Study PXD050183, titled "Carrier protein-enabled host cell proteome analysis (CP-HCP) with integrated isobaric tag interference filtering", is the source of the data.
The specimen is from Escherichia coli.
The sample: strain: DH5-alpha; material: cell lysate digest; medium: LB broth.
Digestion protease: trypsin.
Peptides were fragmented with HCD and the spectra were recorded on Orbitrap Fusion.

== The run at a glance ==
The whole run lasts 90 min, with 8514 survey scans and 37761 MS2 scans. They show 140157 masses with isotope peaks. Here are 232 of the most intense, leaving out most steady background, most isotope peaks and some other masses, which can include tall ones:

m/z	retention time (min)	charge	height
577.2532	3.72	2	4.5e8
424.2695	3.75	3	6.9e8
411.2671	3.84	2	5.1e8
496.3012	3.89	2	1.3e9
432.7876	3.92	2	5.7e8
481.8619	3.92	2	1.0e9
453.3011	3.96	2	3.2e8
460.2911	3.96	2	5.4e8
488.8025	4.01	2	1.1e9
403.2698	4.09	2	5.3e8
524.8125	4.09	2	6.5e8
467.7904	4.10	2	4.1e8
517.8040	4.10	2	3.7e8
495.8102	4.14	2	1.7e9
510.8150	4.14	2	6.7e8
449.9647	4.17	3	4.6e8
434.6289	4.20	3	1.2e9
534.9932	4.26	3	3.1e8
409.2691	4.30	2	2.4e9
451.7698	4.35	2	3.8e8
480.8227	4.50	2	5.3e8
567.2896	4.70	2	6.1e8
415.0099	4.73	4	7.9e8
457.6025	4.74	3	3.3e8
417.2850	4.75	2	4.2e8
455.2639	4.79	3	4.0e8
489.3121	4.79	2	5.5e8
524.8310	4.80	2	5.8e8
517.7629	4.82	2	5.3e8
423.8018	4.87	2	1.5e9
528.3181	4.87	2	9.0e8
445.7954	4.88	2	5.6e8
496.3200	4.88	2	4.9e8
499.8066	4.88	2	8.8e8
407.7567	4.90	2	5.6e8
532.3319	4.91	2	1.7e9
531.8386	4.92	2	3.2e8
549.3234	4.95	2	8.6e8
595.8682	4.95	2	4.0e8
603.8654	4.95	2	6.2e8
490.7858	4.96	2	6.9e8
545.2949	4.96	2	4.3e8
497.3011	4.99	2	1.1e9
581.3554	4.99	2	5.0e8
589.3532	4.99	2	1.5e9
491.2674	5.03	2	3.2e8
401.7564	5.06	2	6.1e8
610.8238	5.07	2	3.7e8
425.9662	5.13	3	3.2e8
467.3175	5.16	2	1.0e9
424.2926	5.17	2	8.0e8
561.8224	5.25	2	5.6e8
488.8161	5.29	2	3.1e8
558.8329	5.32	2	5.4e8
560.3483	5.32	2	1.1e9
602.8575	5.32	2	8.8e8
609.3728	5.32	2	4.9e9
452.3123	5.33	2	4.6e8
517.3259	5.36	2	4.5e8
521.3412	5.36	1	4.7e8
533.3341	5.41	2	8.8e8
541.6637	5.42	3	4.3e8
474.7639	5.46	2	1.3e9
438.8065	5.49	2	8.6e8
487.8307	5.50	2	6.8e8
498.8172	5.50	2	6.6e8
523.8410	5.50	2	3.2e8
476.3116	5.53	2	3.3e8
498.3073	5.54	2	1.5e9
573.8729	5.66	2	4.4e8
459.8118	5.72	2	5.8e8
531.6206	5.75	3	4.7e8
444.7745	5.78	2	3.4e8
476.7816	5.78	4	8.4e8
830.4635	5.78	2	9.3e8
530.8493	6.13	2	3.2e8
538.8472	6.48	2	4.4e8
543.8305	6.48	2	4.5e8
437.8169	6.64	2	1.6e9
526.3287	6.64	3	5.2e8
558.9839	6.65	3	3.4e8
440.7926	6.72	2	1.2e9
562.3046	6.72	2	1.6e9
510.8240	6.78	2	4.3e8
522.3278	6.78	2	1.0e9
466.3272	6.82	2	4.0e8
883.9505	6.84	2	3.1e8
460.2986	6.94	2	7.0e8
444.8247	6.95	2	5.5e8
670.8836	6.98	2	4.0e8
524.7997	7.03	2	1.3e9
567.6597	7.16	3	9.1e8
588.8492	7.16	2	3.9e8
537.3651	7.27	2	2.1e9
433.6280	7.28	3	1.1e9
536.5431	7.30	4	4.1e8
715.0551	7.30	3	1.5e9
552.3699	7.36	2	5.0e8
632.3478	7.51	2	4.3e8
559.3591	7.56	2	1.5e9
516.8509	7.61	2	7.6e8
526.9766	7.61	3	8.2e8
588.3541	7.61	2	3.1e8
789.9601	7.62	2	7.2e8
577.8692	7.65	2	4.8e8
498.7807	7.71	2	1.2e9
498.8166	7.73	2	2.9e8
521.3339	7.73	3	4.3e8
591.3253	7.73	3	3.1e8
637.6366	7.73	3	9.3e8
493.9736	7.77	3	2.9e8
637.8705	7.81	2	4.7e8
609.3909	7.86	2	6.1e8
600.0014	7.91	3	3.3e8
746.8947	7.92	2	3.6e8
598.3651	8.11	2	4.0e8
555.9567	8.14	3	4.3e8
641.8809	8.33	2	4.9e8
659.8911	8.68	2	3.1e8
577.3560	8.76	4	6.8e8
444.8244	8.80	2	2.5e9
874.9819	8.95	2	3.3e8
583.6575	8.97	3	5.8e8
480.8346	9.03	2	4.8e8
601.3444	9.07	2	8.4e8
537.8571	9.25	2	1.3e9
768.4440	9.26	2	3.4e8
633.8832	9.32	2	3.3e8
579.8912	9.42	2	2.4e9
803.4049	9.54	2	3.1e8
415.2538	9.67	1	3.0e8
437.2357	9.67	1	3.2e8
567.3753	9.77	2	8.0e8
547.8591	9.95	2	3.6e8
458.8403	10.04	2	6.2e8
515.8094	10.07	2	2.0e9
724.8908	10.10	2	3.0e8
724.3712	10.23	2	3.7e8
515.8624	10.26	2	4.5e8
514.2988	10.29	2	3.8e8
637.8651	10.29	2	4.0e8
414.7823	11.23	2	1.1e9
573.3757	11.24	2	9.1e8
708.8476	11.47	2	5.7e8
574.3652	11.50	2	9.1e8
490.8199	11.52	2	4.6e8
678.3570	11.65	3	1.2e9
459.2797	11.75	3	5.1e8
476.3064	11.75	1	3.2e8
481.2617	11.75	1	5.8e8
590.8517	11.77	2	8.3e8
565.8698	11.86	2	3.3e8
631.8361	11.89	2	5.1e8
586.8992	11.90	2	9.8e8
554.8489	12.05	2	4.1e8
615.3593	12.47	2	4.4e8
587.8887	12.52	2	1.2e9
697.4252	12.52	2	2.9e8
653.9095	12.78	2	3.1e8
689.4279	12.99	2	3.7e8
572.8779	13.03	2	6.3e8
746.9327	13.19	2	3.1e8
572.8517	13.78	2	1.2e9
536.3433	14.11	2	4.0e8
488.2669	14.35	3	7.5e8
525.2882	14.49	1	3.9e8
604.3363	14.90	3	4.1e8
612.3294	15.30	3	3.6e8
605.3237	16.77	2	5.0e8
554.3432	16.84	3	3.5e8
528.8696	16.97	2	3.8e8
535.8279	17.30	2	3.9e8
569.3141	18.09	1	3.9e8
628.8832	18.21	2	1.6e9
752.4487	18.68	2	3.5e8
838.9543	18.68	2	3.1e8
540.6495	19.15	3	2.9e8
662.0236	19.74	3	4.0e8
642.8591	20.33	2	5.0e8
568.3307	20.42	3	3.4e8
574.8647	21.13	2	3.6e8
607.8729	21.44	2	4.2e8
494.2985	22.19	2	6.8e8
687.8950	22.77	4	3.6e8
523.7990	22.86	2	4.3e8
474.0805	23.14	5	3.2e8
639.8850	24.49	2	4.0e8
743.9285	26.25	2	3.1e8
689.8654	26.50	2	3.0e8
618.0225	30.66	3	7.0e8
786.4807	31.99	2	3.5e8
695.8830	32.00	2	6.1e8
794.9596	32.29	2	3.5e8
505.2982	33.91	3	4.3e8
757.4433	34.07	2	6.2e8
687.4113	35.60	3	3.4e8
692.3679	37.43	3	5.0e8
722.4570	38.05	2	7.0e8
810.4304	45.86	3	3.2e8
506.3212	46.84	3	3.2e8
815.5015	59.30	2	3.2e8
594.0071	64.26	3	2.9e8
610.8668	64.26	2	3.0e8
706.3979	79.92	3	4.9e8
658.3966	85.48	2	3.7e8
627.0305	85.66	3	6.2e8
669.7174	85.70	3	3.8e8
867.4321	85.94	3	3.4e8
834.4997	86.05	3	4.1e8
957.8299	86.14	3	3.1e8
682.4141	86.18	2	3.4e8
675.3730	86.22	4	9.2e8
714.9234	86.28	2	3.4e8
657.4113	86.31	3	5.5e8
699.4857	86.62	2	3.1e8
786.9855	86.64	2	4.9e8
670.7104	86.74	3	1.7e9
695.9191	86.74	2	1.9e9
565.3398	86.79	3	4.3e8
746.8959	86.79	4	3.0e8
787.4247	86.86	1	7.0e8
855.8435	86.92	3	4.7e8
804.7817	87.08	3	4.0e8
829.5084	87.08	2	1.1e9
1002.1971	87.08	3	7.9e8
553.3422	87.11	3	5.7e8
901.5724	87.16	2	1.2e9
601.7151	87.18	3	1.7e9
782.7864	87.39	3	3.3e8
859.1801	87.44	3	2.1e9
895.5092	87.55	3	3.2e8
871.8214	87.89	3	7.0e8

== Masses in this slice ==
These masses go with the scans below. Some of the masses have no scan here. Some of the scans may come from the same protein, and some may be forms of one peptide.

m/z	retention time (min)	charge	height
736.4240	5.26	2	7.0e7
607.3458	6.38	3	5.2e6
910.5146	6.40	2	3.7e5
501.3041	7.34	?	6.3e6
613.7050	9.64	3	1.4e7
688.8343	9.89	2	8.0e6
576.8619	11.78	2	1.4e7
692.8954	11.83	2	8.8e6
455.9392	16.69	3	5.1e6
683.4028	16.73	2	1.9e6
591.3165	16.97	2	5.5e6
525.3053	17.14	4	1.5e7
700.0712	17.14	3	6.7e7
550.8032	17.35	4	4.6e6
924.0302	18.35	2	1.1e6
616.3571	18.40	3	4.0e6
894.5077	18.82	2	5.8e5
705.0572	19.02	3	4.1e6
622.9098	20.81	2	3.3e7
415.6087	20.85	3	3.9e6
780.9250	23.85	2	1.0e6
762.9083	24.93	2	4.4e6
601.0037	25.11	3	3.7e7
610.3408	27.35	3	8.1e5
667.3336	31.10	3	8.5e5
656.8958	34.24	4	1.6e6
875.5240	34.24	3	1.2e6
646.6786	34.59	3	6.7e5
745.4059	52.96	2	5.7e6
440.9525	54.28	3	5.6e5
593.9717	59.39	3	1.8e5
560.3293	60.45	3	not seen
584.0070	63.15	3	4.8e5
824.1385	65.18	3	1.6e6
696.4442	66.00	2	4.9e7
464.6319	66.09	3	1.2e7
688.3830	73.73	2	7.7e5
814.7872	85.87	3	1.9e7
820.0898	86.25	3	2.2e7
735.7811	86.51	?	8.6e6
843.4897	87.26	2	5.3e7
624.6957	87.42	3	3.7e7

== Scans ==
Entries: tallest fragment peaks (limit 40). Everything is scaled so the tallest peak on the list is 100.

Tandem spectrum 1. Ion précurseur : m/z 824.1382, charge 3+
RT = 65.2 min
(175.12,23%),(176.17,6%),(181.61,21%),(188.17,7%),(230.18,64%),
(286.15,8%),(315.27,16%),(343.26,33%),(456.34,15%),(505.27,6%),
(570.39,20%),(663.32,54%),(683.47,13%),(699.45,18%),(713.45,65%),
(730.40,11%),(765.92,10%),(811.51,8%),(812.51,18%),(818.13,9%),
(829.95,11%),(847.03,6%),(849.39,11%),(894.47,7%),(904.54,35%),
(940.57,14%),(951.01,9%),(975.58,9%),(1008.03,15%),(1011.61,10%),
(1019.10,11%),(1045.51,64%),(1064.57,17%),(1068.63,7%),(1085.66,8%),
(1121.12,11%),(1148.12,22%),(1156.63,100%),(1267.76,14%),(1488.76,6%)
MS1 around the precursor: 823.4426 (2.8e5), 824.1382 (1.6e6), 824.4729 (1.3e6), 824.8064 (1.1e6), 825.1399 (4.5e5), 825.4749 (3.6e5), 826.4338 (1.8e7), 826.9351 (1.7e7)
Matched peaks: 175.12: y1; 286.15: y2-NH3; 315.27: a1; 343.26: b1; 456.34: b2; 570.39: b3; 663.32: y6; 683.47: b4; 713.45: b9 2+; 730.40: y12 2+; 765.92: y13 2+; 811.51: b11 2+; 812.51: b5; 818.13: prec-H2O 3+; 829.95: y14 2+; 847.03: b12 2+; 849.39: y8; 894.47: y15 2+; 904.54: b13 2+; 940.57: b6; 951.01: y16 2+; 975.58: b15 2+; 1008.03: y17 2+; 1011.61: b7; 1019.10: b16 2+; 1045.51: y10; 1064.57: y18 2+; 1068.63: b8
Interpretation: (tmt)-LLNLEQAGK(tmt)PVADAASMQR - 0.99

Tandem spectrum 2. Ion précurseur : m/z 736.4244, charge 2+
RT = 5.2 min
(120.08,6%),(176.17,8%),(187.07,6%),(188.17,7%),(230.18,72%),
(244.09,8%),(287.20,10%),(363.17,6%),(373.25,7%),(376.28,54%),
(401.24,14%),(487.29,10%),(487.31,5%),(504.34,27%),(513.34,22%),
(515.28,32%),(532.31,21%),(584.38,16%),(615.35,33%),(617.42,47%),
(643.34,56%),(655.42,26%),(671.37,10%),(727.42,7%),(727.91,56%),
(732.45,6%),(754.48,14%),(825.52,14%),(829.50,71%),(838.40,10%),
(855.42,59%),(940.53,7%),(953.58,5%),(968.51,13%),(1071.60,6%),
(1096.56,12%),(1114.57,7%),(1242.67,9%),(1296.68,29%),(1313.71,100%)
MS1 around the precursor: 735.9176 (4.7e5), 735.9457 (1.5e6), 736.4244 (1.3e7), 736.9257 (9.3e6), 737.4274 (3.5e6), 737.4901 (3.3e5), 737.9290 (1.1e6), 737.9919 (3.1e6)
Matched peaks: 287.20: b1; 373.25: a2; 376.28: y1; 401.24: b2; 487.29: a3; 487.31: y2-NH3; 504.34: y2; 515.28: b3; 615.35: a4; 617.42: y3; 643.34: b4; 727.42: prec-H2O 2+; 727.91: prec-NH3 2+; 732.45: y4; 829.50: y5; 838.40: b6-NH3; 855.42: b6; 940.53: y6-NH3; 968.51: b7; 1071.60: y7; 1096.56: b8
Interpretation: (tmt)-GNNQPDIQK(tmt) - 0.99

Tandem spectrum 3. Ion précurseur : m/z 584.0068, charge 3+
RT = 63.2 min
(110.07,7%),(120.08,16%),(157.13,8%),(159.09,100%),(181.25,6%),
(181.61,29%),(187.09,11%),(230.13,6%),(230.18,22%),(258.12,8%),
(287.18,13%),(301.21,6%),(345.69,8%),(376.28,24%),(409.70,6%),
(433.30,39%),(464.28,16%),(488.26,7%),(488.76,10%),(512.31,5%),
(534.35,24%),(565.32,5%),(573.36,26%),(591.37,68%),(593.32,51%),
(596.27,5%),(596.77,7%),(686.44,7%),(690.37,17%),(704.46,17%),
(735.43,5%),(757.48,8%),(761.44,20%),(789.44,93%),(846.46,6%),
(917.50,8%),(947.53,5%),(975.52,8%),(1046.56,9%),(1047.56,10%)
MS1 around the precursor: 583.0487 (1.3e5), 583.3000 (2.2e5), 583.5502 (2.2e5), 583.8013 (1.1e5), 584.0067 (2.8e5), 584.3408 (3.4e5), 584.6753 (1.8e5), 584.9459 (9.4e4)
Matched peaks: 159.09: immonium W; 258.12: int(WA); 287.18: y4-H2O 2+; 301.21: b1; 376.28: y1; 433.30: y2; 464.28: b2; 534.35: y3; 565.32: a3; 573.36: y4-H2O; 591.37: y4; 593.32: b3; 686.44: y5-H2O; 690.37: b4; 704.46: y5; 757.48: y6-H2O; 761.44: a5; 789.44: b5; 947.53: a6; 975.52: b6; 1046.56: b7; 1047.56: b7 13C
Interpretation: (tmt)-AYEPVWAIGTGK(tmt) - 0.99

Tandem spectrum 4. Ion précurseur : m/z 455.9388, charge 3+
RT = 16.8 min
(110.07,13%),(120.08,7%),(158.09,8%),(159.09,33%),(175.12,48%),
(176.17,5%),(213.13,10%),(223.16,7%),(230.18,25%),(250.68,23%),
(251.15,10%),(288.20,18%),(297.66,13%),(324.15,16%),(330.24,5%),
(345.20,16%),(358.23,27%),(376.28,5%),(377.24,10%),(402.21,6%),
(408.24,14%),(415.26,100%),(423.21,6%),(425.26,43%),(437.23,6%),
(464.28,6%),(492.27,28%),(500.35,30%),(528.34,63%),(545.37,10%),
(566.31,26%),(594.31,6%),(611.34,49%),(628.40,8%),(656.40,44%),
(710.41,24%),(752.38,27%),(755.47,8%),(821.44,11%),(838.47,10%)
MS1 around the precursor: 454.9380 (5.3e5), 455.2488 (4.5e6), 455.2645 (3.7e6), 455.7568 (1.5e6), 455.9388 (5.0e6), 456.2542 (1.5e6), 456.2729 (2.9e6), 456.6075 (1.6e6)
Matched peaks: 110.07: immonium H; 158.09: y1-NH3; 159.09: immonium W; 175.12: y1; 213.13: y3 2+; 223.16: int(HL-CO); 251.15: int(HL); 288.20: y2; 297.66: y4-NH3 2+; 324.15: int(WH); 408.24: y3-NH3; 423.21: int(VWH); 425.26: y3; 437.23: int(WHL); 594.31: y4-NH3; 611.34: y4; 656.40: b4; 710.41: y5; 755.47: b5; 821.44: y6-NH3; 838.47: y6
Interpretation: (tmt)-QGIQVWHLR - 0.99

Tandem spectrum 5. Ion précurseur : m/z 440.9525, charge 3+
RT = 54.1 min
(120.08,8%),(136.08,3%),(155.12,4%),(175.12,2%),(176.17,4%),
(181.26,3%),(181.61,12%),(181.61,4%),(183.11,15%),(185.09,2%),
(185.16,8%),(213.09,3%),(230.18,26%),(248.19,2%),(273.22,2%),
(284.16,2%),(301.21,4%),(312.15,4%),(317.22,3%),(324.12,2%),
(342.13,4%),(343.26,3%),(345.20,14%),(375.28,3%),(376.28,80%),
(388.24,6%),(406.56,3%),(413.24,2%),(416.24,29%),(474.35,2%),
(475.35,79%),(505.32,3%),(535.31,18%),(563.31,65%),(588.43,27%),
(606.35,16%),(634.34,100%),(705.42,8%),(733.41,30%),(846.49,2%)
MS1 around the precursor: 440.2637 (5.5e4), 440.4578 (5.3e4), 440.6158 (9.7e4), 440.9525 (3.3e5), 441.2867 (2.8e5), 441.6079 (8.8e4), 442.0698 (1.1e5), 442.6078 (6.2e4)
Matched peaks: 120.08: immonium F; 345.20: b1; 376.28: y1; 388.24: a2; 416.24: b2; 475.35: y2; 535.31: a3; 563.31: b3; 588.43: y3; 606.35: a4; 634.34: b4; 705.42: a5; 733.41: b5; 846.49: b6
Interpretation: (tmt)-DAFAVIVK(tmt) - 0.99

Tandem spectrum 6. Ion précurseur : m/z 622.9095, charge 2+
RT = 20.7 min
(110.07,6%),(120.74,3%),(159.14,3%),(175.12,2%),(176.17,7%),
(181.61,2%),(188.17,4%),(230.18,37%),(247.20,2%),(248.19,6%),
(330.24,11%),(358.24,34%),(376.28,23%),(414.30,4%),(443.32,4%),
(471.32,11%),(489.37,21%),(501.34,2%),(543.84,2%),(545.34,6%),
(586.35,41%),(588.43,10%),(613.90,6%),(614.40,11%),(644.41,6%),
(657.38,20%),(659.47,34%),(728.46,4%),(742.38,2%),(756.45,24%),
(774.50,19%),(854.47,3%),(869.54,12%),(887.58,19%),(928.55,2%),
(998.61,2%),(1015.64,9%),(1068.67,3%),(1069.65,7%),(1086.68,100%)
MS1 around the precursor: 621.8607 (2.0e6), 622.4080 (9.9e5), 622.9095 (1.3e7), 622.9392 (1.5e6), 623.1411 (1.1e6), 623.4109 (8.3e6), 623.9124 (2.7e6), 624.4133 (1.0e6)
Matched peaks: 330.24: y4 2+; 358.24: b1; 376.28: y1; 443.32: a2; 471.32: b2; 489.37: y2; 586.35: b3; 588.43: y3; 613.90: prec-H2O 2+; 614.40: prec-NH3 2+; 657.38: b4; 659.47: y4; 728.46: a5; 756.45: b5; 774.50: y5; 869.54: b6; 887.58: y6
Interpretation: (tmt)-QIDAVLK(tmt) - 0.99

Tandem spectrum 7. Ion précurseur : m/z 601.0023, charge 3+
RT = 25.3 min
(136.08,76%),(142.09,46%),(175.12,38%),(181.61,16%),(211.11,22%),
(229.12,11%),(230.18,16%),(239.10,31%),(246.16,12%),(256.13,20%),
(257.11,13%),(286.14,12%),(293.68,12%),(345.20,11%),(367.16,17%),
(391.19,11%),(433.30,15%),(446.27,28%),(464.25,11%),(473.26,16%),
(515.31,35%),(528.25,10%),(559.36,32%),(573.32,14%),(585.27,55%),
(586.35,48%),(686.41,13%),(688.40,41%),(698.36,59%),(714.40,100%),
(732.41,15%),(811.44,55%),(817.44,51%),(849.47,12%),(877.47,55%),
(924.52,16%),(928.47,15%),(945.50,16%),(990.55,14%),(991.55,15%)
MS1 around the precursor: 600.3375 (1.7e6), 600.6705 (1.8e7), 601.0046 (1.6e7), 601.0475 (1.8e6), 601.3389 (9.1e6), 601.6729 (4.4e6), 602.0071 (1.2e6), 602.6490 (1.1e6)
Matched peaks: 136.08: immonium Y; 175.12: y1; 391.19: y3; 528.25: y4; 585.27: y5; 698.36: y6; 714.40: b5; 811.44: y7; 849.47: a6; 877.47: b6; 924.52: y8; 990.55: b7; 991.55: b7 13C
Interpretation: (tmt)-DIGAQYIIIGHSER - 0.99

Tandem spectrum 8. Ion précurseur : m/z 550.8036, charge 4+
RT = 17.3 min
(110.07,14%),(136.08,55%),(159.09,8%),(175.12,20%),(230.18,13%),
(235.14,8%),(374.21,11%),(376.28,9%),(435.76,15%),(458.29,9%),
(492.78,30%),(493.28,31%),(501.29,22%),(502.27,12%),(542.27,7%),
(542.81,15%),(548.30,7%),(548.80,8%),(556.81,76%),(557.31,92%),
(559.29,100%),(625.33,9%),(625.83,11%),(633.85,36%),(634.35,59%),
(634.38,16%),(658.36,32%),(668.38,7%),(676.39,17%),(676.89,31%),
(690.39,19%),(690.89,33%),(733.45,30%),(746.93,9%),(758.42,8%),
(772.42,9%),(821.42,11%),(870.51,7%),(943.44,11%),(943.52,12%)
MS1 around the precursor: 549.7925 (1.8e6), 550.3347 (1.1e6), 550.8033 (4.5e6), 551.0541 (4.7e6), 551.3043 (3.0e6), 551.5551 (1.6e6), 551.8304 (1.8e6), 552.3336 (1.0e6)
Matched peaks: 110.07: immonium H; 136.08: immonium Y; 175.12: y1; 374.21: y3; 435.76: b6 2+; 492.78: b7 2+; 493.28: b7 2+ 13C; 502.27: y4; 542.27: y5-NH3; 548.30: b8-NH3 2+; 548.80: b8-NH3 2+ 13C; 556.81: b8 2+; 557.31: b8 2+ 13C; 559.29: y5; 625.33: b10-NH3 2+; 625.83: b10-NH3 2+ 13C; 633.85: b10 2+; 634.38: b4; 658.36: y6; 690.39: b11 2+; 733.45: b5; 821.42: y7; 870.51: b6
Interpretation: (tmt)-SFVAVHNQPGLYVGQQAR - 0.99

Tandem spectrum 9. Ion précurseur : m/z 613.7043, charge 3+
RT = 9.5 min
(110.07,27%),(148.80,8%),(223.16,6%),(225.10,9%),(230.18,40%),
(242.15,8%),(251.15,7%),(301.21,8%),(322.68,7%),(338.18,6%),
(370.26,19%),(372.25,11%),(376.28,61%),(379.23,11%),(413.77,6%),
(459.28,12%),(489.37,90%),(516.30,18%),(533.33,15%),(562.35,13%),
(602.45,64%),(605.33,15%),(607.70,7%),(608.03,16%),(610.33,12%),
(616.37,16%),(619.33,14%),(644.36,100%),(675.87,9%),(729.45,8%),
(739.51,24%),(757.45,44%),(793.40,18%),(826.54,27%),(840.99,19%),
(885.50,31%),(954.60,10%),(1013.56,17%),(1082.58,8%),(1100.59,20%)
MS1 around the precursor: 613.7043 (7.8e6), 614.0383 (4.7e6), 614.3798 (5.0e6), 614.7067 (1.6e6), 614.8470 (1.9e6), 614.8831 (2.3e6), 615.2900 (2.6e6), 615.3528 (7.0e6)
Matched peaks: 110.07: immonium H; 223.16: int(HL-CO); 225.10: int(SH); 242.15: int(QL); 251.15: int(HL); 301.21: b1; 338.18: int(SHL); 370.26: y4 2+; 372.25: b2; 376.28: y1; 413.77: y5 2+; 459.28: b3; 489.37: y2; 516.30: b4; 533.33: y7-NH3 2+; 602.45: y3; 607.70: prec-H2O 3+; 608.03: prec-NH3 3+; 610.33: b10-H2O 2+; 616.37: a5; 619.33: b10 2+; 644.36: b5; 675.87: b11 2+; 729.45: a6; 739.51: y4; 757.45: b6; 826.54: y5; 885.50: b7; 954.60: y6; 1013.56: b8; 1082.58: b9-H2O; 1100.59: b9
Interpretation: (tmt)-AASGQLQQSHLLK(tmt) - 0.99

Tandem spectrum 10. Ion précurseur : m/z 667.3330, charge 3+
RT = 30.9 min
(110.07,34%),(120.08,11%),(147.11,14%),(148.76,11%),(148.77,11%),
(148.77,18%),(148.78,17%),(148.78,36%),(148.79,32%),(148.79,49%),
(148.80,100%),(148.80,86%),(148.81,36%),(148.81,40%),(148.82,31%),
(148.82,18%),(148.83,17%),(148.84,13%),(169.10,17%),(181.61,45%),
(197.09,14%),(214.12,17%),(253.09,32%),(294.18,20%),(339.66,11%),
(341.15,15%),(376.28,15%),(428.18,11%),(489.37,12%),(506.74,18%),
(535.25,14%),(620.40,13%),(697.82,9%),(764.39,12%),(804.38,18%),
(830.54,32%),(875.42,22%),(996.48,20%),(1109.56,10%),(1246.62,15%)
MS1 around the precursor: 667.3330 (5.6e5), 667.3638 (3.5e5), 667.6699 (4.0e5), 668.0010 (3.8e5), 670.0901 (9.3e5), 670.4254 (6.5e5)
Matched peaks: nothing assigned
Interpretation: no peptide assigned

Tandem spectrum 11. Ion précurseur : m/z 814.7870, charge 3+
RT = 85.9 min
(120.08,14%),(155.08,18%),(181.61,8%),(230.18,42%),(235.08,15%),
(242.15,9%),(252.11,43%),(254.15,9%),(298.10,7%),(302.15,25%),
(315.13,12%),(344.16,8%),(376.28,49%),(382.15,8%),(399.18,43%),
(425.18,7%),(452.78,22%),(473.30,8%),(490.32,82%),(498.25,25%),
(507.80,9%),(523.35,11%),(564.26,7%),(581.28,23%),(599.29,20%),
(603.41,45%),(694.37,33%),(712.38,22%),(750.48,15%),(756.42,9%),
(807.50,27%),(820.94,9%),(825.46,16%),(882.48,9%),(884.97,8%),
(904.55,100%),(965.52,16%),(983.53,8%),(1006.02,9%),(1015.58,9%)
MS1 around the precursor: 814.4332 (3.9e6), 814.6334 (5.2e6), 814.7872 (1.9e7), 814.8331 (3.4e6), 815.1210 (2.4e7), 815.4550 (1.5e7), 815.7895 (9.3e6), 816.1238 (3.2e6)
Matched peaks: 120.08: immonium F; 155.08: int(PG); 235.08: b2-NH3; 242.15: int(IQ); 252.11: b2; 302.15: int(PGF); 315.13: int(QGE); 376.28: y1; 382.15: b3-NH3; 399.18: b3; 452.78: y6 2+; 473.30: y2-NH3; 490.32: y2; 498.25: b4; 581.28: b5-H2O; 599.29: b5; 603.41: y3; 694.37: b6-H2O; 712.38: b6; 750.48: y4; 807.50: y5; 825.46: b7; 882.48: b8; 904.55: y6; 965.52: b9-H2O; 983.53: b9; 1015.58: y7-NH3
Interpretation: NHFVTILGTIQGEQPGFINK(tmt) - 0.99

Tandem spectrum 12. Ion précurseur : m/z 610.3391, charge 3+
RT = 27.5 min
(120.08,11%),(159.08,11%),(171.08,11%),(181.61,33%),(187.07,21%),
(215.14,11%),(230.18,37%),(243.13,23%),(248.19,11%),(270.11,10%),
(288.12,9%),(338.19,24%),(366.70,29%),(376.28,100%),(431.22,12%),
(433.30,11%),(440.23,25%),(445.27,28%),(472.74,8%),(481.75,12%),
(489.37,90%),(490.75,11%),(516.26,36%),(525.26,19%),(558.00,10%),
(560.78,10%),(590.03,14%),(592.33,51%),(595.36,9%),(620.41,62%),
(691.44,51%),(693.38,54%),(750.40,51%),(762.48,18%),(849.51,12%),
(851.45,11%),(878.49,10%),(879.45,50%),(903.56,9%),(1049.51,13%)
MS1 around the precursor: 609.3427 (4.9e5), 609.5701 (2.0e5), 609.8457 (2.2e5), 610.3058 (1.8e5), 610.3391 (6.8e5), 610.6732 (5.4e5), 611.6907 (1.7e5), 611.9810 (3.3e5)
Matched peaks: 120.08: immonium F; 159.08: int(TG); 187.07: int(GE); 376.28: y1; 445.27: b3; 489.37: y2; 592.33: b4; 620.41: y3; 691.44: y4; 693.38: b5; 750.40: b6; 762.48: y5; 849.51: y6; 851.45: a7; 879.45: b7; 1049.51: b9-H2O
Interpretation: (tmt)-SGAFTGETSAAMLK(tmt) - 0.99

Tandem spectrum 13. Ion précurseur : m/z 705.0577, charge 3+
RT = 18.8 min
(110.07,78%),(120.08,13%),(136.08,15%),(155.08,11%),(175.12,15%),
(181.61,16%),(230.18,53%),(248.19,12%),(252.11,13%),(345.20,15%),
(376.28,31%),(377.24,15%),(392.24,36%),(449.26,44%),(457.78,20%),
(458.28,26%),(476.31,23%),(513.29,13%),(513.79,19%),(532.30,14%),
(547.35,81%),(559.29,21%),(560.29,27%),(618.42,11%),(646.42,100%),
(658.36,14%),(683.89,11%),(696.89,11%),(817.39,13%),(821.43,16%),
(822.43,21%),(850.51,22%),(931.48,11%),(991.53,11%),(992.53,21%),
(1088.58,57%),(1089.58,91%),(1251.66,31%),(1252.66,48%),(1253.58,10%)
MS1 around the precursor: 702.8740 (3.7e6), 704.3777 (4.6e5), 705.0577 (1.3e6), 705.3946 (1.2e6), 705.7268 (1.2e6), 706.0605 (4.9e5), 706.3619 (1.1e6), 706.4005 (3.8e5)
Compared with scan 8, the neutral mass is about 87.03 Da lighter. Shared peaks include that scan's y1, y5, y6 and y7. Shifted by that mass, divided by the ion's charge: scan 8's b4 to 547.35 (b3 here), b5 to 646.42 (b4 here), b6 2+ to 392.24 (b5 2+ here), b7 2+ to 449.26 (b6 2+ here), b8 2+ to 513.29 (b7 2+ here).
Matched peaks: 110.07: immonium H; 120.08: immonium F; 136.08: immonium Y; 155.08: int(PG); 175.12: y1; 252.11: int(HN); 377.24: b1; 392.24: b5 2+; 449.26: b6 2+; 476.31: b2; 513.29: b7 2+; 547.35: b3; 559.29: y5; 618.42: a4; 646.42: b4; 658.36: y6; 821.43: y7; 991.53: y9; 1088.58: y10
Interpretation: (tmt)-FVAVHNQPGLYVGQQAR - 0.99

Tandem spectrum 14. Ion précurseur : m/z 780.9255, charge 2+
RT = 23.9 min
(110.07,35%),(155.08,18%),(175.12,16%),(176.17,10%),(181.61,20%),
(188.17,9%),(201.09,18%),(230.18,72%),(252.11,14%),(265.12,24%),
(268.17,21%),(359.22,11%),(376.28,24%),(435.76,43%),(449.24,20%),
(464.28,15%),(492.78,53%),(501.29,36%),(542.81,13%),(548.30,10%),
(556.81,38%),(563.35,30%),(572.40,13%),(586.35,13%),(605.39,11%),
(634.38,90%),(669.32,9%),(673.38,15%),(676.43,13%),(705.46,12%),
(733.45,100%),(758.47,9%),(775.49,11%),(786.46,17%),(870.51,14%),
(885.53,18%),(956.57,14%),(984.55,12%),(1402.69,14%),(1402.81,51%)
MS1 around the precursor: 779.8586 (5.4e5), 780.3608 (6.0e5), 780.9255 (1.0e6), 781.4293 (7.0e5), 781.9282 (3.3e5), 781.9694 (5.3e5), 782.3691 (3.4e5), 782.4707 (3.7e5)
Compared with scan 8, the neutral mass is about 639.35 Da lighter. The peaks in common include scan 8's b4, b5, b6, b6 2+, b7 2+ and b8 2+.
Matched peaks: 110.07: immonium H; 155.08: int(PG); 252.11: int(HN); 268.17: int(PGL); 435.76: b6 2+; 449.24: y4; 464.28: b2; 492.78: b7 2+; 548.30: b8-NH3 2+; 556.81: b8 2+; 563.35: b3; 634.38: b4; 705.46: a5; 733.45: b5; 870.51: b6; 984.55: b7
Interpretation: (tmt)-SFVAVHNQPGLY - 0.99

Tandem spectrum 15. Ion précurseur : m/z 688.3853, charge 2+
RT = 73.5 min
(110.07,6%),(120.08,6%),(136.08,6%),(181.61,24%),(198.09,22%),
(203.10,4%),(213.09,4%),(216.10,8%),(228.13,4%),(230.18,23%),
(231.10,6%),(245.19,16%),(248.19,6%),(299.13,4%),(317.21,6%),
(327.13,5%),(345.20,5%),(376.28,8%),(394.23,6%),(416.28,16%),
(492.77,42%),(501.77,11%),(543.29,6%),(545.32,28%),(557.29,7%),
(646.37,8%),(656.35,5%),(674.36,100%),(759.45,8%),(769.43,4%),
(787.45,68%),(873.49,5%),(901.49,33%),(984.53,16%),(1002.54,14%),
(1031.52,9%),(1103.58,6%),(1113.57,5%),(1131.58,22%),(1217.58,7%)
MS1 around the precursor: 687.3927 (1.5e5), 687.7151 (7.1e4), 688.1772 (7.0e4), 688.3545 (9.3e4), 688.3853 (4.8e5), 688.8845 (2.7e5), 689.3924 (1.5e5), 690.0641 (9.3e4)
Matched peaks: 198.09: int(NT-H2O); 203.10: int(TE-CO); 213.09: int(TE-H2O); 216.10: int(NT); 231.10: int(TE); 245.19: y2; 317.21: b1; 416.28: b2; 545.32: b3; 646.37: a4; 656.35: b4-H2O; 674.36: b4; 759.45: a5; 769.43: b5-H2O; 787.45: b5; 873.49: a6; 901.49: b6; 984.53: b7-H2O; 1002.54: b7; 1103.58: a8; 1113.57: b8-H2O; 1131.58: b8
Interpretation: (tmt)-SVEELNTELL - 0.99

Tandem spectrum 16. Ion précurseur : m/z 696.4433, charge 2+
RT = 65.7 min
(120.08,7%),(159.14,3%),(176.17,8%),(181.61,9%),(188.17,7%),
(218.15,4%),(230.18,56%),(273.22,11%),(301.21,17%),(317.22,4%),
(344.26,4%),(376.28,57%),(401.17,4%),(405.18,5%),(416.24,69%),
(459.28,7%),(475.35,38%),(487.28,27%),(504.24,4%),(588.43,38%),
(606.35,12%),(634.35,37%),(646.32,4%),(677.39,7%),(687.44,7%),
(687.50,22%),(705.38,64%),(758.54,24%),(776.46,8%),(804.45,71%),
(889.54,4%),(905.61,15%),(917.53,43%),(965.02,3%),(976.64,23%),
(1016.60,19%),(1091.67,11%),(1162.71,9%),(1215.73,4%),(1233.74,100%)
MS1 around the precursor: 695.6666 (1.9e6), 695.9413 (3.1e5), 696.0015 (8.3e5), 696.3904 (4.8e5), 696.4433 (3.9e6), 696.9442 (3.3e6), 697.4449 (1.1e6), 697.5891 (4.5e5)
Against scan 5, the neutral mass is about 71.04 Da heavier. Recurring here: that scan's y1, y2 and y3. Shifted by that mass: scan 5's b1 to 416.24 (b2 here), b2 to 487.28 (b3 here), b3 to 634.35 (b4 here), b4 to 705.38 (b5 here), b5 to 804.45 (b6 here).
Matched peaks: 120.08: immonium F; 273.22: a1; 301.21: b1; 344.26: y4 2+; 376.28: y1; 416.24: b2; 459.28: a3; 475.35: y2; 487.28: b3; 588.43: y3; 606.35: a4; 634.35: b4; 677.39: a5; 687.44: prec-H2O 2+; 687.50: y4; 705.38: b5; 758.54: y5; 776.46: a6; 804.45: b6; 889.54: a7; 905.61: y6; 917.53: b7; 976.64: y7; 1016.60: b8; 1091.67: y8
Interpretation: (tmt)-ADAFAVIVK(tmt) - 0.99

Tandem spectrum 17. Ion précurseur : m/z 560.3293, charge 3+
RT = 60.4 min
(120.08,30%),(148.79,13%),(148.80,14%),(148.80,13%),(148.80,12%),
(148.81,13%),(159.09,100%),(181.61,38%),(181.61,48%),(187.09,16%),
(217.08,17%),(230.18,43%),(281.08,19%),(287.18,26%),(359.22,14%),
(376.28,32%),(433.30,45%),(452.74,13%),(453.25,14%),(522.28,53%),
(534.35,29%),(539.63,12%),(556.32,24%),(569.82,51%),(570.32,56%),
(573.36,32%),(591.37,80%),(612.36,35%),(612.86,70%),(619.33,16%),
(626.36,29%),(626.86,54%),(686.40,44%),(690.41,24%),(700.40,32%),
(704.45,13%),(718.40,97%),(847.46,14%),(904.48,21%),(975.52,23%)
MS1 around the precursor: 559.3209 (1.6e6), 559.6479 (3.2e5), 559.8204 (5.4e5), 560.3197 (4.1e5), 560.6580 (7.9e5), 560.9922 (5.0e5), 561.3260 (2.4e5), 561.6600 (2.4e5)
Compared with scan 3, the neutral mass is about 71.03 Da lighter. Recurring here: scan 3's y1, y2, y3, y4 and y5. Moved by the same mass: scan 3's b3 to 522.28 (b2 here), b4 to 619.33 (b3 here), b5 to 718.40 (b4 here), b6 to 904.48 (b5 here), b7 to 975.52 (b6 here).
Matched peaks: 159.09: immonium W; 287.18: y4-H2O 2+; 376.28: y1; 433.30: y2; 522.28: b2; 534.35: y3; 573.36: y4-H2O; 591.37: y4; 619.33: b3; 690.41: a4; 700.40: b4-H2O; 704.45: y5; 718.40: b4; 904.48: b5; 975.52: b6
Interpretation: (tmt)-YEPVWAIGTGK(tmt) - 0.98

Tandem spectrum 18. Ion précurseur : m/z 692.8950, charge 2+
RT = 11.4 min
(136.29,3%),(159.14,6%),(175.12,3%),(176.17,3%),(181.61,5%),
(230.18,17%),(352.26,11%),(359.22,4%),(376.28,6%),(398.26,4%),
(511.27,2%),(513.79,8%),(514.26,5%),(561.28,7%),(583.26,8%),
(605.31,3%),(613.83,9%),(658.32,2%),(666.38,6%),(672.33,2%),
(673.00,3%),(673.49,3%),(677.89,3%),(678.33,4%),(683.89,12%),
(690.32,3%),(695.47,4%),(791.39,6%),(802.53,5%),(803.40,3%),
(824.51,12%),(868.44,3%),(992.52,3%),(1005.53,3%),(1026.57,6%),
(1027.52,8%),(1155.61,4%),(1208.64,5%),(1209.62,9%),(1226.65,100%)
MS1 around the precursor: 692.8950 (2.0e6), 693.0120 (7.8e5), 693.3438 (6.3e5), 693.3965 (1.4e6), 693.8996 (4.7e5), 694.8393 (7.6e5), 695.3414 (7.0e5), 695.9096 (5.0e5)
Matched peaks: nothing assigned
Interpretation: none found

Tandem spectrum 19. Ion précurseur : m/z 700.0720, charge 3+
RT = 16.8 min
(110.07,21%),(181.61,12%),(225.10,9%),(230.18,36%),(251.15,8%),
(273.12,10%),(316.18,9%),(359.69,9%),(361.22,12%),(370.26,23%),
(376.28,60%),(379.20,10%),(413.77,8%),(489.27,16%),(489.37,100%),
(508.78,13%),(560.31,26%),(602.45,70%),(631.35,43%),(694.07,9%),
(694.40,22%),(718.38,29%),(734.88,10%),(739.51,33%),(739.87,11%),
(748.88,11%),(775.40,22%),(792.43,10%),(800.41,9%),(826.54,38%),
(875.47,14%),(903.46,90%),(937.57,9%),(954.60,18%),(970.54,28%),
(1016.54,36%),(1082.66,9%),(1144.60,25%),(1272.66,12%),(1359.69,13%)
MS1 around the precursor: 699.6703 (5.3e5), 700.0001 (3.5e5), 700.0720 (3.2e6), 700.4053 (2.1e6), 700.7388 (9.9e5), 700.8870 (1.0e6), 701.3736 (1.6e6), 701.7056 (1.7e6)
Against scan 9, this peptide measures about 259.10 Da heavier. The peaks in common include scan 9's y1, y2, y3, y4, y4 2+, y5, y5 2+ and y6. Shifted by that mass: that scan's b1 to 560.31 (b3 here), b2 to 631.35 (b4 here), b3 to 718.38 (b5 here), b4 to 775.40 (b6 here), b5 to 903.46 (b7 here).
Matched peaks: 110.07: immonium H; 225.10: int(SH); 251.15: int(HL); 273.12: int(SGQ); 361.22: b1; 370.26: y4 2+; 376.28: y1; 413.77: y5 2+; 489.27: b2; 489.37: y2; 560.31: b3; 602.45: y3; 631.35: b4; 694.07: prec-H2O 3+; 694.40: prec-NH3 3+; 718.38: b5; 739.51: y4; 739.87: b12-H2O 2+; 748.88: b12 2+; 775.40: b6; 826.54: y5; 875.47: a7; 903.46: b7; 937.57: y6-NH3; 954.60: y6; 1016.54: b8; 1082.66: y7; 1144.60: b9; 1272.66: b10; 1359.69: b11
Interpretation: (tmt)-MQAASGQLQQSHLLK(tmt) - 0.99

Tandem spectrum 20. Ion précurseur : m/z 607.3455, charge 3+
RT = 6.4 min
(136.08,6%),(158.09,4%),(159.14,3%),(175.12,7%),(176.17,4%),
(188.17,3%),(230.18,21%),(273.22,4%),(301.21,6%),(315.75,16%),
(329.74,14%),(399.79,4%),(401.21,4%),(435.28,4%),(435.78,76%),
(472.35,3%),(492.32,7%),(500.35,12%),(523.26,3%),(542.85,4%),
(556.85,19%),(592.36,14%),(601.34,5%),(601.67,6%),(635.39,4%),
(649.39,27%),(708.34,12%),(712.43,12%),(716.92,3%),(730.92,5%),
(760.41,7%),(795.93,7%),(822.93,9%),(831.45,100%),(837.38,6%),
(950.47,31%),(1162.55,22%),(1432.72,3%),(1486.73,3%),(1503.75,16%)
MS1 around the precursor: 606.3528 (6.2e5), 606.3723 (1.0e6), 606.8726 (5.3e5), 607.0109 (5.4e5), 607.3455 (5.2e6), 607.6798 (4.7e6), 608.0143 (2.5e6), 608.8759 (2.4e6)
Matched peaks: 136.08: immonium Y; 158.09: y1-NH3; 175.12: y1; 273.22: a1; 301.21: b1; 329.74: b2 2+; 435.78: b4 2+; 492.32: b5 2+; 523.26: y4; 556.85: b6 2+; 592.36: b7 2+; 601.34: prec-H2O 3+; 601.67: prec-NH3 3+; 649.39: b8 2+; 708.34: y6; 730.92: b9 2+; 760.41: y11 2+; 837.38: y7; 950.47: y8; 1162.55: y10
Interpretation: (tmt)-AK(tmt)PDIEANYQGR - 0.99

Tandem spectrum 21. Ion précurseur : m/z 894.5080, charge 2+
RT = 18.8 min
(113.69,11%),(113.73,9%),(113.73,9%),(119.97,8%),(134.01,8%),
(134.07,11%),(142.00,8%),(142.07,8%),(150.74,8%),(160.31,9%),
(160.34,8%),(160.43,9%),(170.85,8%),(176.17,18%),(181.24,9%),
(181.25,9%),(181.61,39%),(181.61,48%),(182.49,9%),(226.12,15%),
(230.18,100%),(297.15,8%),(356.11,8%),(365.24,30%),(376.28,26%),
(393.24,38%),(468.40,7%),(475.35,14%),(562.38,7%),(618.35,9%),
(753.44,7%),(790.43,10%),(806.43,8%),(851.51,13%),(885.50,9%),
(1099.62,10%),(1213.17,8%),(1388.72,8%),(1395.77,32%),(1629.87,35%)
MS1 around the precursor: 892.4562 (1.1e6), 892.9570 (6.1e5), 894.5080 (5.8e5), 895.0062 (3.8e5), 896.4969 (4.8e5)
Matched peaks: 365.24: a1; 376.28: y1; 393.24: b1; 475.35: y2; 562.38: y3; 618.35: b3; 790.43: b5; 851.51: y6; 885.50: prec-H2O 2+; 1099.62: y8; 1395.77: y11
Interpretation: (tmt)-YPQATFTSTSVK(tmt) - 0.99

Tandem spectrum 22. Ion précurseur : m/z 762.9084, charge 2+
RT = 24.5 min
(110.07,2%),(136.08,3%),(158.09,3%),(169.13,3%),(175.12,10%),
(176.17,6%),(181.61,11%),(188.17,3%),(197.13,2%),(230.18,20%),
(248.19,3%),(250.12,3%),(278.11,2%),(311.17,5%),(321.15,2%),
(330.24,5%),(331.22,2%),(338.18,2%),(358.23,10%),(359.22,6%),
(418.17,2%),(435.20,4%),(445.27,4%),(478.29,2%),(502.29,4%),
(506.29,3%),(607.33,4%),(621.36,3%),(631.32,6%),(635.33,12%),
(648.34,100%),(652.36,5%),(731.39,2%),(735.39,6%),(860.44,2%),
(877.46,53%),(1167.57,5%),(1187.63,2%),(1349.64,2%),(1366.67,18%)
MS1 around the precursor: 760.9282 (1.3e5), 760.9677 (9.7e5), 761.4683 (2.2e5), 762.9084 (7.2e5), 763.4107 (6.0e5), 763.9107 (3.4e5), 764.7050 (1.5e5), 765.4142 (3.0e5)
Matched peaks: 136.08: immonium Y; 158.09: y1-NH3; 169.13: int(PV-CO); 175.12: y1; 197.13: int(PV); 250.12: int(NY-CO); 278.11: int(NY); 311.17: int(PVN); 321.15: y2-NH3; 330.24: a1; 338.18: y2; 358.23: b1; 435.20: y3-NH3; 445.27: b2; 502.29: b3; 631.32: y5-NH3; 648.34: y5; 860.44: b6-NH3; 877.46: b6; 1167.57: y10; 1187.63: b9
Interpretation: (tmt)-QSGFLDPVNYR - 0.99

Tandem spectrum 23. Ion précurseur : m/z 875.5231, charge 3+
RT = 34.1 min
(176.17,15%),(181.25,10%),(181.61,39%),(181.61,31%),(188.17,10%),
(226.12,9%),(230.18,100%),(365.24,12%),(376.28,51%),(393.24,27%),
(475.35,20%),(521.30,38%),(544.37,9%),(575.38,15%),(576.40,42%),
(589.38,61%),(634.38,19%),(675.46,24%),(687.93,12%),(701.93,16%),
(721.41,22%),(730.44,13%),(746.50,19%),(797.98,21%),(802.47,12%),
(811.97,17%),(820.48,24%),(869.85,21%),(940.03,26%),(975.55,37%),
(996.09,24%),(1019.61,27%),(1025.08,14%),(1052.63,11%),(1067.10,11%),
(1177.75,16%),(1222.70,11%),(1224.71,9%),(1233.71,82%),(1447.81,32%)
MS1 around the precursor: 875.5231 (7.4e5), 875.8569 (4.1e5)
Matched peaks: 226.12: int(PQ); 365.24: a1; 376.28: y1; 393.24: b1; 475.35: y2; 521.30: b2; 544.37: int(SVK(tmt)); 576.40: y3; 589.38: b6 2+; 634.38: b3; 675.46: y4; 701.93: b8 2+; 721.41: b4; 730.44: b9 2+; 746.50: y5; 802.47: b5-H2O; 811.97: b10 2+; 820.48: b5; 869.85: prec-NH3 3+; 940.03: b12 2+; 975.55: b13 2+; 996.09: y14 2+; 1025.08: b14 2+; 1052.63: y15 2+; 1067.10: b15-NH3 2+; 1177.75: b6; 1222.70: y9; 1447.81: y11
Interpretation: (tmt)-YQISVK(tmt)PQGYQQAVTVK(tmt) - 0.99

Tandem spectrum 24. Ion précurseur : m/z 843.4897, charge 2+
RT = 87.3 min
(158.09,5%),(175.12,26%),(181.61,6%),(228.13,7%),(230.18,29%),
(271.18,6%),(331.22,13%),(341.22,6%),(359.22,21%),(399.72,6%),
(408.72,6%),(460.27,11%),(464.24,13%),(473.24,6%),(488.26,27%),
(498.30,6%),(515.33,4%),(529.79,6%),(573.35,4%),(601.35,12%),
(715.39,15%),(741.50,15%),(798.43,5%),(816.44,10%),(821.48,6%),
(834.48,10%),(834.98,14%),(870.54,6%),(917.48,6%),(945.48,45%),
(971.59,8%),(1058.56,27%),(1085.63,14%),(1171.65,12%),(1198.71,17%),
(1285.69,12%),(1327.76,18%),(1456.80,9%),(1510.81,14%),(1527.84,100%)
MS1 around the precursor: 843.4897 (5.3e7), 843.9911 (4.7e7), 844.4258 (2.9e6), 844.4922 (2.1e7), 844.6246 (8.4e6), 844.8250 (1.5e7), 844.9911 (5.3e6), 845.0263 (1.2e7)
Matched peaks: 158.09: y1-NH3; 175.12: y1; 228.13: int(LN); 271.18: y2-NH3; 331.22: a1; 341.22: int(LLN); 359.22: b1; 460.27: a2; 488.26: b2; 498.30: y4-NH3; 515.33: y4; 573.35: a3; 601.35: b3; 715.39: b4; 741.50: y6; 798.43: b5-H2O; 816.44: b5; 834.48: prec-H2O 2+; 834.98: prec-NH3 2+; 870.54: y7; 917.48: a6; 945.48: b6; 971.59: y8; 1058.56: b7; 1085.63: y9; 1171.65: b8; 1198.71: y10; 1285.69: b9; 1327.76: y11
Interpretation: (tmt)-EELNTELLNLLR - 0.99

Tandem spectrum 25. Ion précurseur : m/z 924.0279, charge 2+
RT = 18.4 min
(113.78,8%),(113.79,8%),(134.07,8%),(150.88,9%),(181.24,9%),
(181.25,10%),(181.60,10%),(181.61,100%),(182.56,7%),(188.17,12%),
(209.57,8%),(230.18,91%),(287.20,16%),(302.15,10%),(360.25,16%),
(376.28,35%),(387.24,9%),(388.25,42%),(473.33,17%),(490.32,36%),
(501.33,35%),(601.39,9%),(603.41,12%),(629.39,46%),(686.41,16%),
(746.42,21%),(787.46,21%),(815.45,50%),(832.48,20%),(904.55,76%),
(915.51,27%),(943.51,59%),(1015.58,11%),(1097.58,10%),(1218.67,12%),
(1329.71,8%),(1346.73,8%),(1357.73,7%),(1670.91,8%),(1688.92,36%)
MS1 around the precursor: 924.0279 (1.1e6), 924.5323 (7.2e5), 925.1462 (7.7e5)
Relative to scan 11, the neutral mass is about 595.30 Da lighter. Recurring here: scan 11's y1, y2, y3 and y6.
Matched peaks: 287.20: b1; 360.25: a2; 376.28: y1; 388.25: b2; 473.33: a3; 490.32: y2; 501.33: b3; 601.39: a4; 603.41: y3; 629.39: b4; 686.41: b5; 787.46: a6; 815.45: b6; 904.55: y6; 915.51: prec-NH3 2+; 943.51: b7; 1015.58: y7-NH3; 1097.58: b9; 1218.67: y9; 1329.71: y10-NH3; 1346.73: y10; 1357.73: b11
Interpretation: (tmt)-GTIQGEQPGFINK(tmt) - 0.99

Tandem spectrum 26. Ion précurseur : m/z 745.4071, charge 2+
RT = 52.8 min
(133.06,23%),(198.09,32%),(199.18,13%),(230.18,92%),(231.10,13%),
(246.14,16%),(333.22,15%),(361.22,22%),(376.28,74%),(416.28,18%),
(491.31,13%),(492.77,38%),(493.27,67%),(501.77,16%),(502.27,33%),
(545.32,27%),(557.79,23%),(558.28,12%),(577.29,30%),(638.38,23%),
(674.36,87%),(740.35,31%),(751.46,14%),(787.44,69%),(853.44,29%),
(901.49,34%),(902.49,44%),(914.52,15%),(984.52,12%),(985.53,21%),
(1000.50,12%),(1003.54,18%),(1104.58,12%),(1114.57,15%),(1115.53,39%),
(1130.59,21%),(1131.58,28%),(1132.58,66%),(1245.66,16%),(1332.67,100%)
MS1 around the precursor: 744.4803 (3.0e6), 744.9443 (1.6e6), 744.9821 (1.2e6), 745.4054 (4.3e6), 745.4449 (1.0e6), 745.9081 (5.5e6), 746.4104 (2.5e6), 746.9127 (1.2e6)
Compared with scan 15, this peptide measures about 114.04 Da heavier. Recurring here: scan 15's b2, b3, b4, b5, b6 and b8.
Matched peaks: 133.06: y1; 246.14: y2; 416.28: b2; 545.32: b3; 674.36: b4; 787.44: b5; 901.49: b6; 984.52: b7-H2O; 1114.57: b8-NH3; 1131.58: b8
Interpretation: (tmt)-SVEELNTELLN - 0.99

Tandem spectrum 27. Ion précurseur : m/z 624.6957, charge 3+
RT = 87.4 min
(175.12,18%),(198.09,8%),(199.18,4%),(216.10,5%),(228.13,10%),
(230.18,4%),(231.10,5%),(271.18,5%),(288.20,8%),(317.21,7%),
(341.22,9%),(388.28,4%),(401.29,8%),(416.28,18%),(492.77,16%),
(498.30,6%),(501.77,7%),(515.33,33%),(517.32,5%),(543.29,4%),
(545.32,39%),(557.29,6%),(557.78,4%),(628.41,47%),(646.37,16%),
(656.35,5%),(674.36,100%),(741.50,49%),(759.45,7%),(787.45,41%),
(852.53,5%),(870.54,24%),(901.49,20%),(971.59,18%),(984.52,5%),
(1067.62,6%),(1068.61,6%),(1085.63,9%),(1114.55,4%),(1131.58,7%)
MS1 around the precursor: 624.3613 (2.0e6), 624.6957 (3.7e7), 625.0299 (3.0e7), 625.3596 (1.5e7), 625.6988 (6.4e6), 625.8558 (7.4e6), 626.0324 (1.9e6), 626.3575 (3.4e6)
Against scan 24, this peptide measures about 186.10 Da heavier. Recurring here: that scan's y1, y4, y6, y7, y8 and y9. Moved by the same mass: that scan's b2 to 674.36 (b4 here), b3 to 787.45 (b5 here), b4 to 901.49 (b6 here), b6 to 1131.58 (b8 here).
Matched peaks: 175.12: y1; 198.09: int(NT-H2O); 216.10: int(NT); 228.13: int(LN); 231.10: int(TE); 271.18: y2-NH3; 288.20: y2; 341.22: int(LLN); 401.29: y3; 498.30: y4-NH3; 515.33: y4; 628.41: y5; 656.35: b4-H2O; 674.36: b4; 741.50: y6; 787.45: b5; 852.53: y7-H2O; 870.54: y7; 901.49: b6; 971.59: y8; 984.52: b7-H2O; 1067.62: y9-H2O; 1068.61: y9-NH3; 1085.63: y9; 1114.55: b8-NH3; 1131.58: b8
Interpretation: (tmt)-SVEELNTELLNLLR - 0.99

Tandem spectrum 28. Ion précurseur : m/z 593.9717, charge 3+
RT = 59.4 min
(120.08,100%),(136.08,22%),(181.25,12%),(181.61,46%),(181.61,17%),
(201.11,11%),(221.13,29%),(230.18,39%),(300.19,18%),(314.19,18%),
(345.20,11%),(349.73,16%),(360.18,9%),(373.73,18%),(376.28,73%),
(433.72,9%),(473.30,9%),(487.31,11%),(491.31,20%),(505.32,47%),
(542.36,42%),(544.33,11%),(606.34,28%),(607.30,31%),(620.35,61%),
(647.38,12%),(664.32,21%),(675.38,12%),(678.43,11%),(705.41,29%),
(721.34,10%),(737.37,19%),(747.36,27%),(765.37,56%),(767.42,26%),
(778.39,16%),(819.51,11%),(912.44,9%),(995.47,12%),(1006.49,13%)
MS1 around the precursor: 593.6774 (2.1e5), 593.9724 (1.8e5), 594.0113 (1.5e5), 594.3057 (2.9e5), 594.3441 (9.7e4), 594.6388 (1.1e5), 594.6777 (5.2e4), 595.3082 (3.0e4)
Matched peaks: 120.08: immonium F; 345.20: b1; 376.28: y1; 487.31: y2-H2O; 505.32: y2; 607.30: b3; 620.35: y3; 664.32: b4; 737.37: a5; 747.36: b5-H2O; 765.37: b5; 767.42: y4; 912.44: b6; 995.47: b7-H2O
Interpretation: (tmt)-DFDGTFTFDEK(tmt) - 0.99

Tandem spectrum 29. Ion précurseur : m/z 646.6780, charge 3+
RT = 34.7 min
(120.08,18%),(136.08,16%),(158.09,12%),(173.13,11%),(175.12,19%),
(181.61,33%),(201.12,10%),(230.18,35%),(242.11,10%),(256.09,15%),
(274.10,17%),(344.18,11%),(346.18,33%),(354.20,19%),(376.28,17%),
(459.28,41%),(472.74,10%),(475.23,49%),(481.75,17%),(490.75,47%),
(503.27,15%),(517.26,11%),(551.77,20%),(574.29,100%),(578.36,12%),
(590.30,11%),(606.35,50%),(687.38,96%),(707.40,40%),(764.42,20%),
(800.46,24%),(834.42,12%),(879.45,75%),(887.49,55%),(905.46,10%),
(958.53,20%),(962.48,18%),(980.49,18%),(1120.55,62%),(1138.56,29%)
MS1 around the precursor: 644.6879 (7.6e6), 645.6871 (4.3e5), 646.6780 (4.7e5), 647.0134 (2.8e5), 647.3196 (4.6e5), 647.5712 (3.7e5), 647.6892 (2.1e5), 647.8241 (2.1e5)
Matched peaks: 120.08: immonium F; 158.09: y1-NH3; 173.13: int(SL-CO); 175.12: y1; 201.12: int(SL); 256.09: int(TGD-H2O); 274.10: int(TGD); 346.18: y3; 475.23: y4; 574.29: y5; 606.35: b3; 687.38: y6; 707.40: b4; 764.42: b5; 800.46: y7; 879.45: b6; 887.49: y8; 958.53: y9; 962.48: b7-H2O; 980.49: b7; 1120.55: b9-H2O; 1138.56: b9
Interpretation: (tmt)-TQFTGDTASLLVENGR - 0.99

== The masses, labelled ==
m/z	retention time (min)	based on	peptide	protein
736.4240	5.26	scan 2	(tmt)-GNNQPDIQK(tmt)	slp
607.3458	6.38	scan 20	(tmt)-AK(tmt)PDIEANYQGR	slp
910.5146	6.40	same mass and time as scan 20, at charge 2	(tmt)-AK(tmt)PDIEANYQGR	slp
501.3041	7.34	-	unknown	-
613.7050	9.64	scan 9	(tmt)-AASGQLQQSHLLK(tmt)	rpmC
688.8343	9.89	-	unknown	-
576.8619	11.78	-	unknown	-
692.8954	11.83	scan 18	unknown	-
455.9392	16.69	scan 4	(tmt)-QGIQVWHLR	slp
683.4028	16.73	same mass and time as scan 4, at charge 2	(tmt)-QGIQVWHLR	slp
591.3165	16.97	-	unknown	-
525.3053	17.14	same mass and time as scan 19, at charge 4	(tmt)-MQAASGQLQQSHLLK(tmt)	rpmC
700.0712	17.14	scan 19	(tmt)-MQAASGQLQQSHLLK(tmt)	rpmC
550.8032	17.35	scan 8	(tmt)-SFVAVHNQPGLYVGQQAR	slp
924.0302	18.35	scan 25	(tmt)-GTIQGEQPGFINK(tmt)	slp
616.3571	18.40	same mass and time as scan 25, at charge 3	(tmt)-GTIQGEQPGFINK(tmt)	slp
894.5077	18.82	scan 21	(tmt)-YPQATFTSTSVK(tmt)	yceI
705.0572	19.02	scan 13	(tmt)-FVAVHNQPGLYVGQQAR	slp
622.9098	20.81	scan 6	(tmt)-QIDAVLK(tmt)	tpiA
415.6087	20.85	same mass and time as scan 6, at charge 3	(tmt)-QIDAVLK(tmt)	tpiA
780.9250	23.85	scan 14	(tmt)-SFVAVHNQPGLY	slp
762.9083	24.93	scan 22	(tmt)-QSGFLDPVNYR	slp
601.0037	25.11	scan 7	(tmt)-DIGAQYIIIGHSER	tpiA
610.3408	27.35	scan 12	(tmt)-SGAFTGETSAAMLK(tmt)	tpiA
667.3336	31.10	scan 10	unknown	-
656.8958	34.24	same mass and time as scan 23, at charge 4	(tmt)-YQISVK(tmt)PQGYQQAVTVK(tmt)	bamC
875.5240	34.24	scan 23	(tmt)-YQISVK(tmt)PQGYQQAVTVK(tmt)	bamC
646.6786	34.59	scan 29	(tmt)-TQFTGDTASLLVENGR	bamC
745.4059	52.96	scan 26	(tmt)-SVEELNTELLN	rpmC
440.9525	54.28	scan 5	(tmt)-DAFAVIVK(tmt)	tpiA
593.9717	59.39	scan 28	(tmt)-DFDGTFTFDEK(tmt)	yceI
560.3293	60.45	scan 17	(tmt)-YEPVWAIGTGK(tmt)	tpiA
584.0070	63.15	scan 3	(tmt)-AYEPVWAIGTGK(tmt)	tpiA
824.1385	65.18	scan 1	(tmt)-LLNLEQAGK(tmt)PVADAASMQR	bamC
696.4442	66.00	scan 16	(tmt)-ADAFAVIVK(tmt)	tpiA
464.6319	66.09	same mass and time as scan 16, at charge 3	(tmt)-ADAFAVIVK(tmt)	tpiA
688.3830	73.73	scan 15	(tmt)-SVEELNTELL	rpmC
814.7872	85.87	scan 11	NHFVTILGTIQGEQPGFINK(tmt)	slp
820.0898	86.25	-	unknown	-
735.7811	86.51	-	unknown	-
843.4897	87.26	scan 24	(tmt)-EELNTELLNLLR	rpmC
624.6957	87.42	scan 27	(tmt)-SVEELNTELLNLLR	rpmC

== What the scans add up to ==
- Scans 1, 23 and 29: 3 peptides of Outer membrane protein assembly factor BamC (bamC, P0A903). These scans cover residues 97-112 and 161-196 of its 344 residues.
- Scans 2, 4, 8, 11, 13, 14, 20, 22 and 25: 9 peptides of Outer membrane protein Slp (slp, P37194). These scans cover residues 28-54, 82-93, 98-128 and 139-147 of its 188 residues.
- Scans 3, 5, 6, 7, 12, 16 and 17: 7 peptides of Triosephosphate isomerase (tpiA, P0A860). These scans cover residues 71-98, 146-152, 165-176 and 239-247 of its 255 residues.
- Scans 9, 15, 19, 24, 26 and 27: 6 peptides of Large ribosomal subunit protein uL29 (rpmC, P0A7M8). These scans cover residues 10-23 and 30-44 of its 63 residues.
- Scans 21 and 28: 2 peptides of Protein YceI (yceI, P0A8X3). These scans cover residues 54-64 and 102-113 of its 191 residues.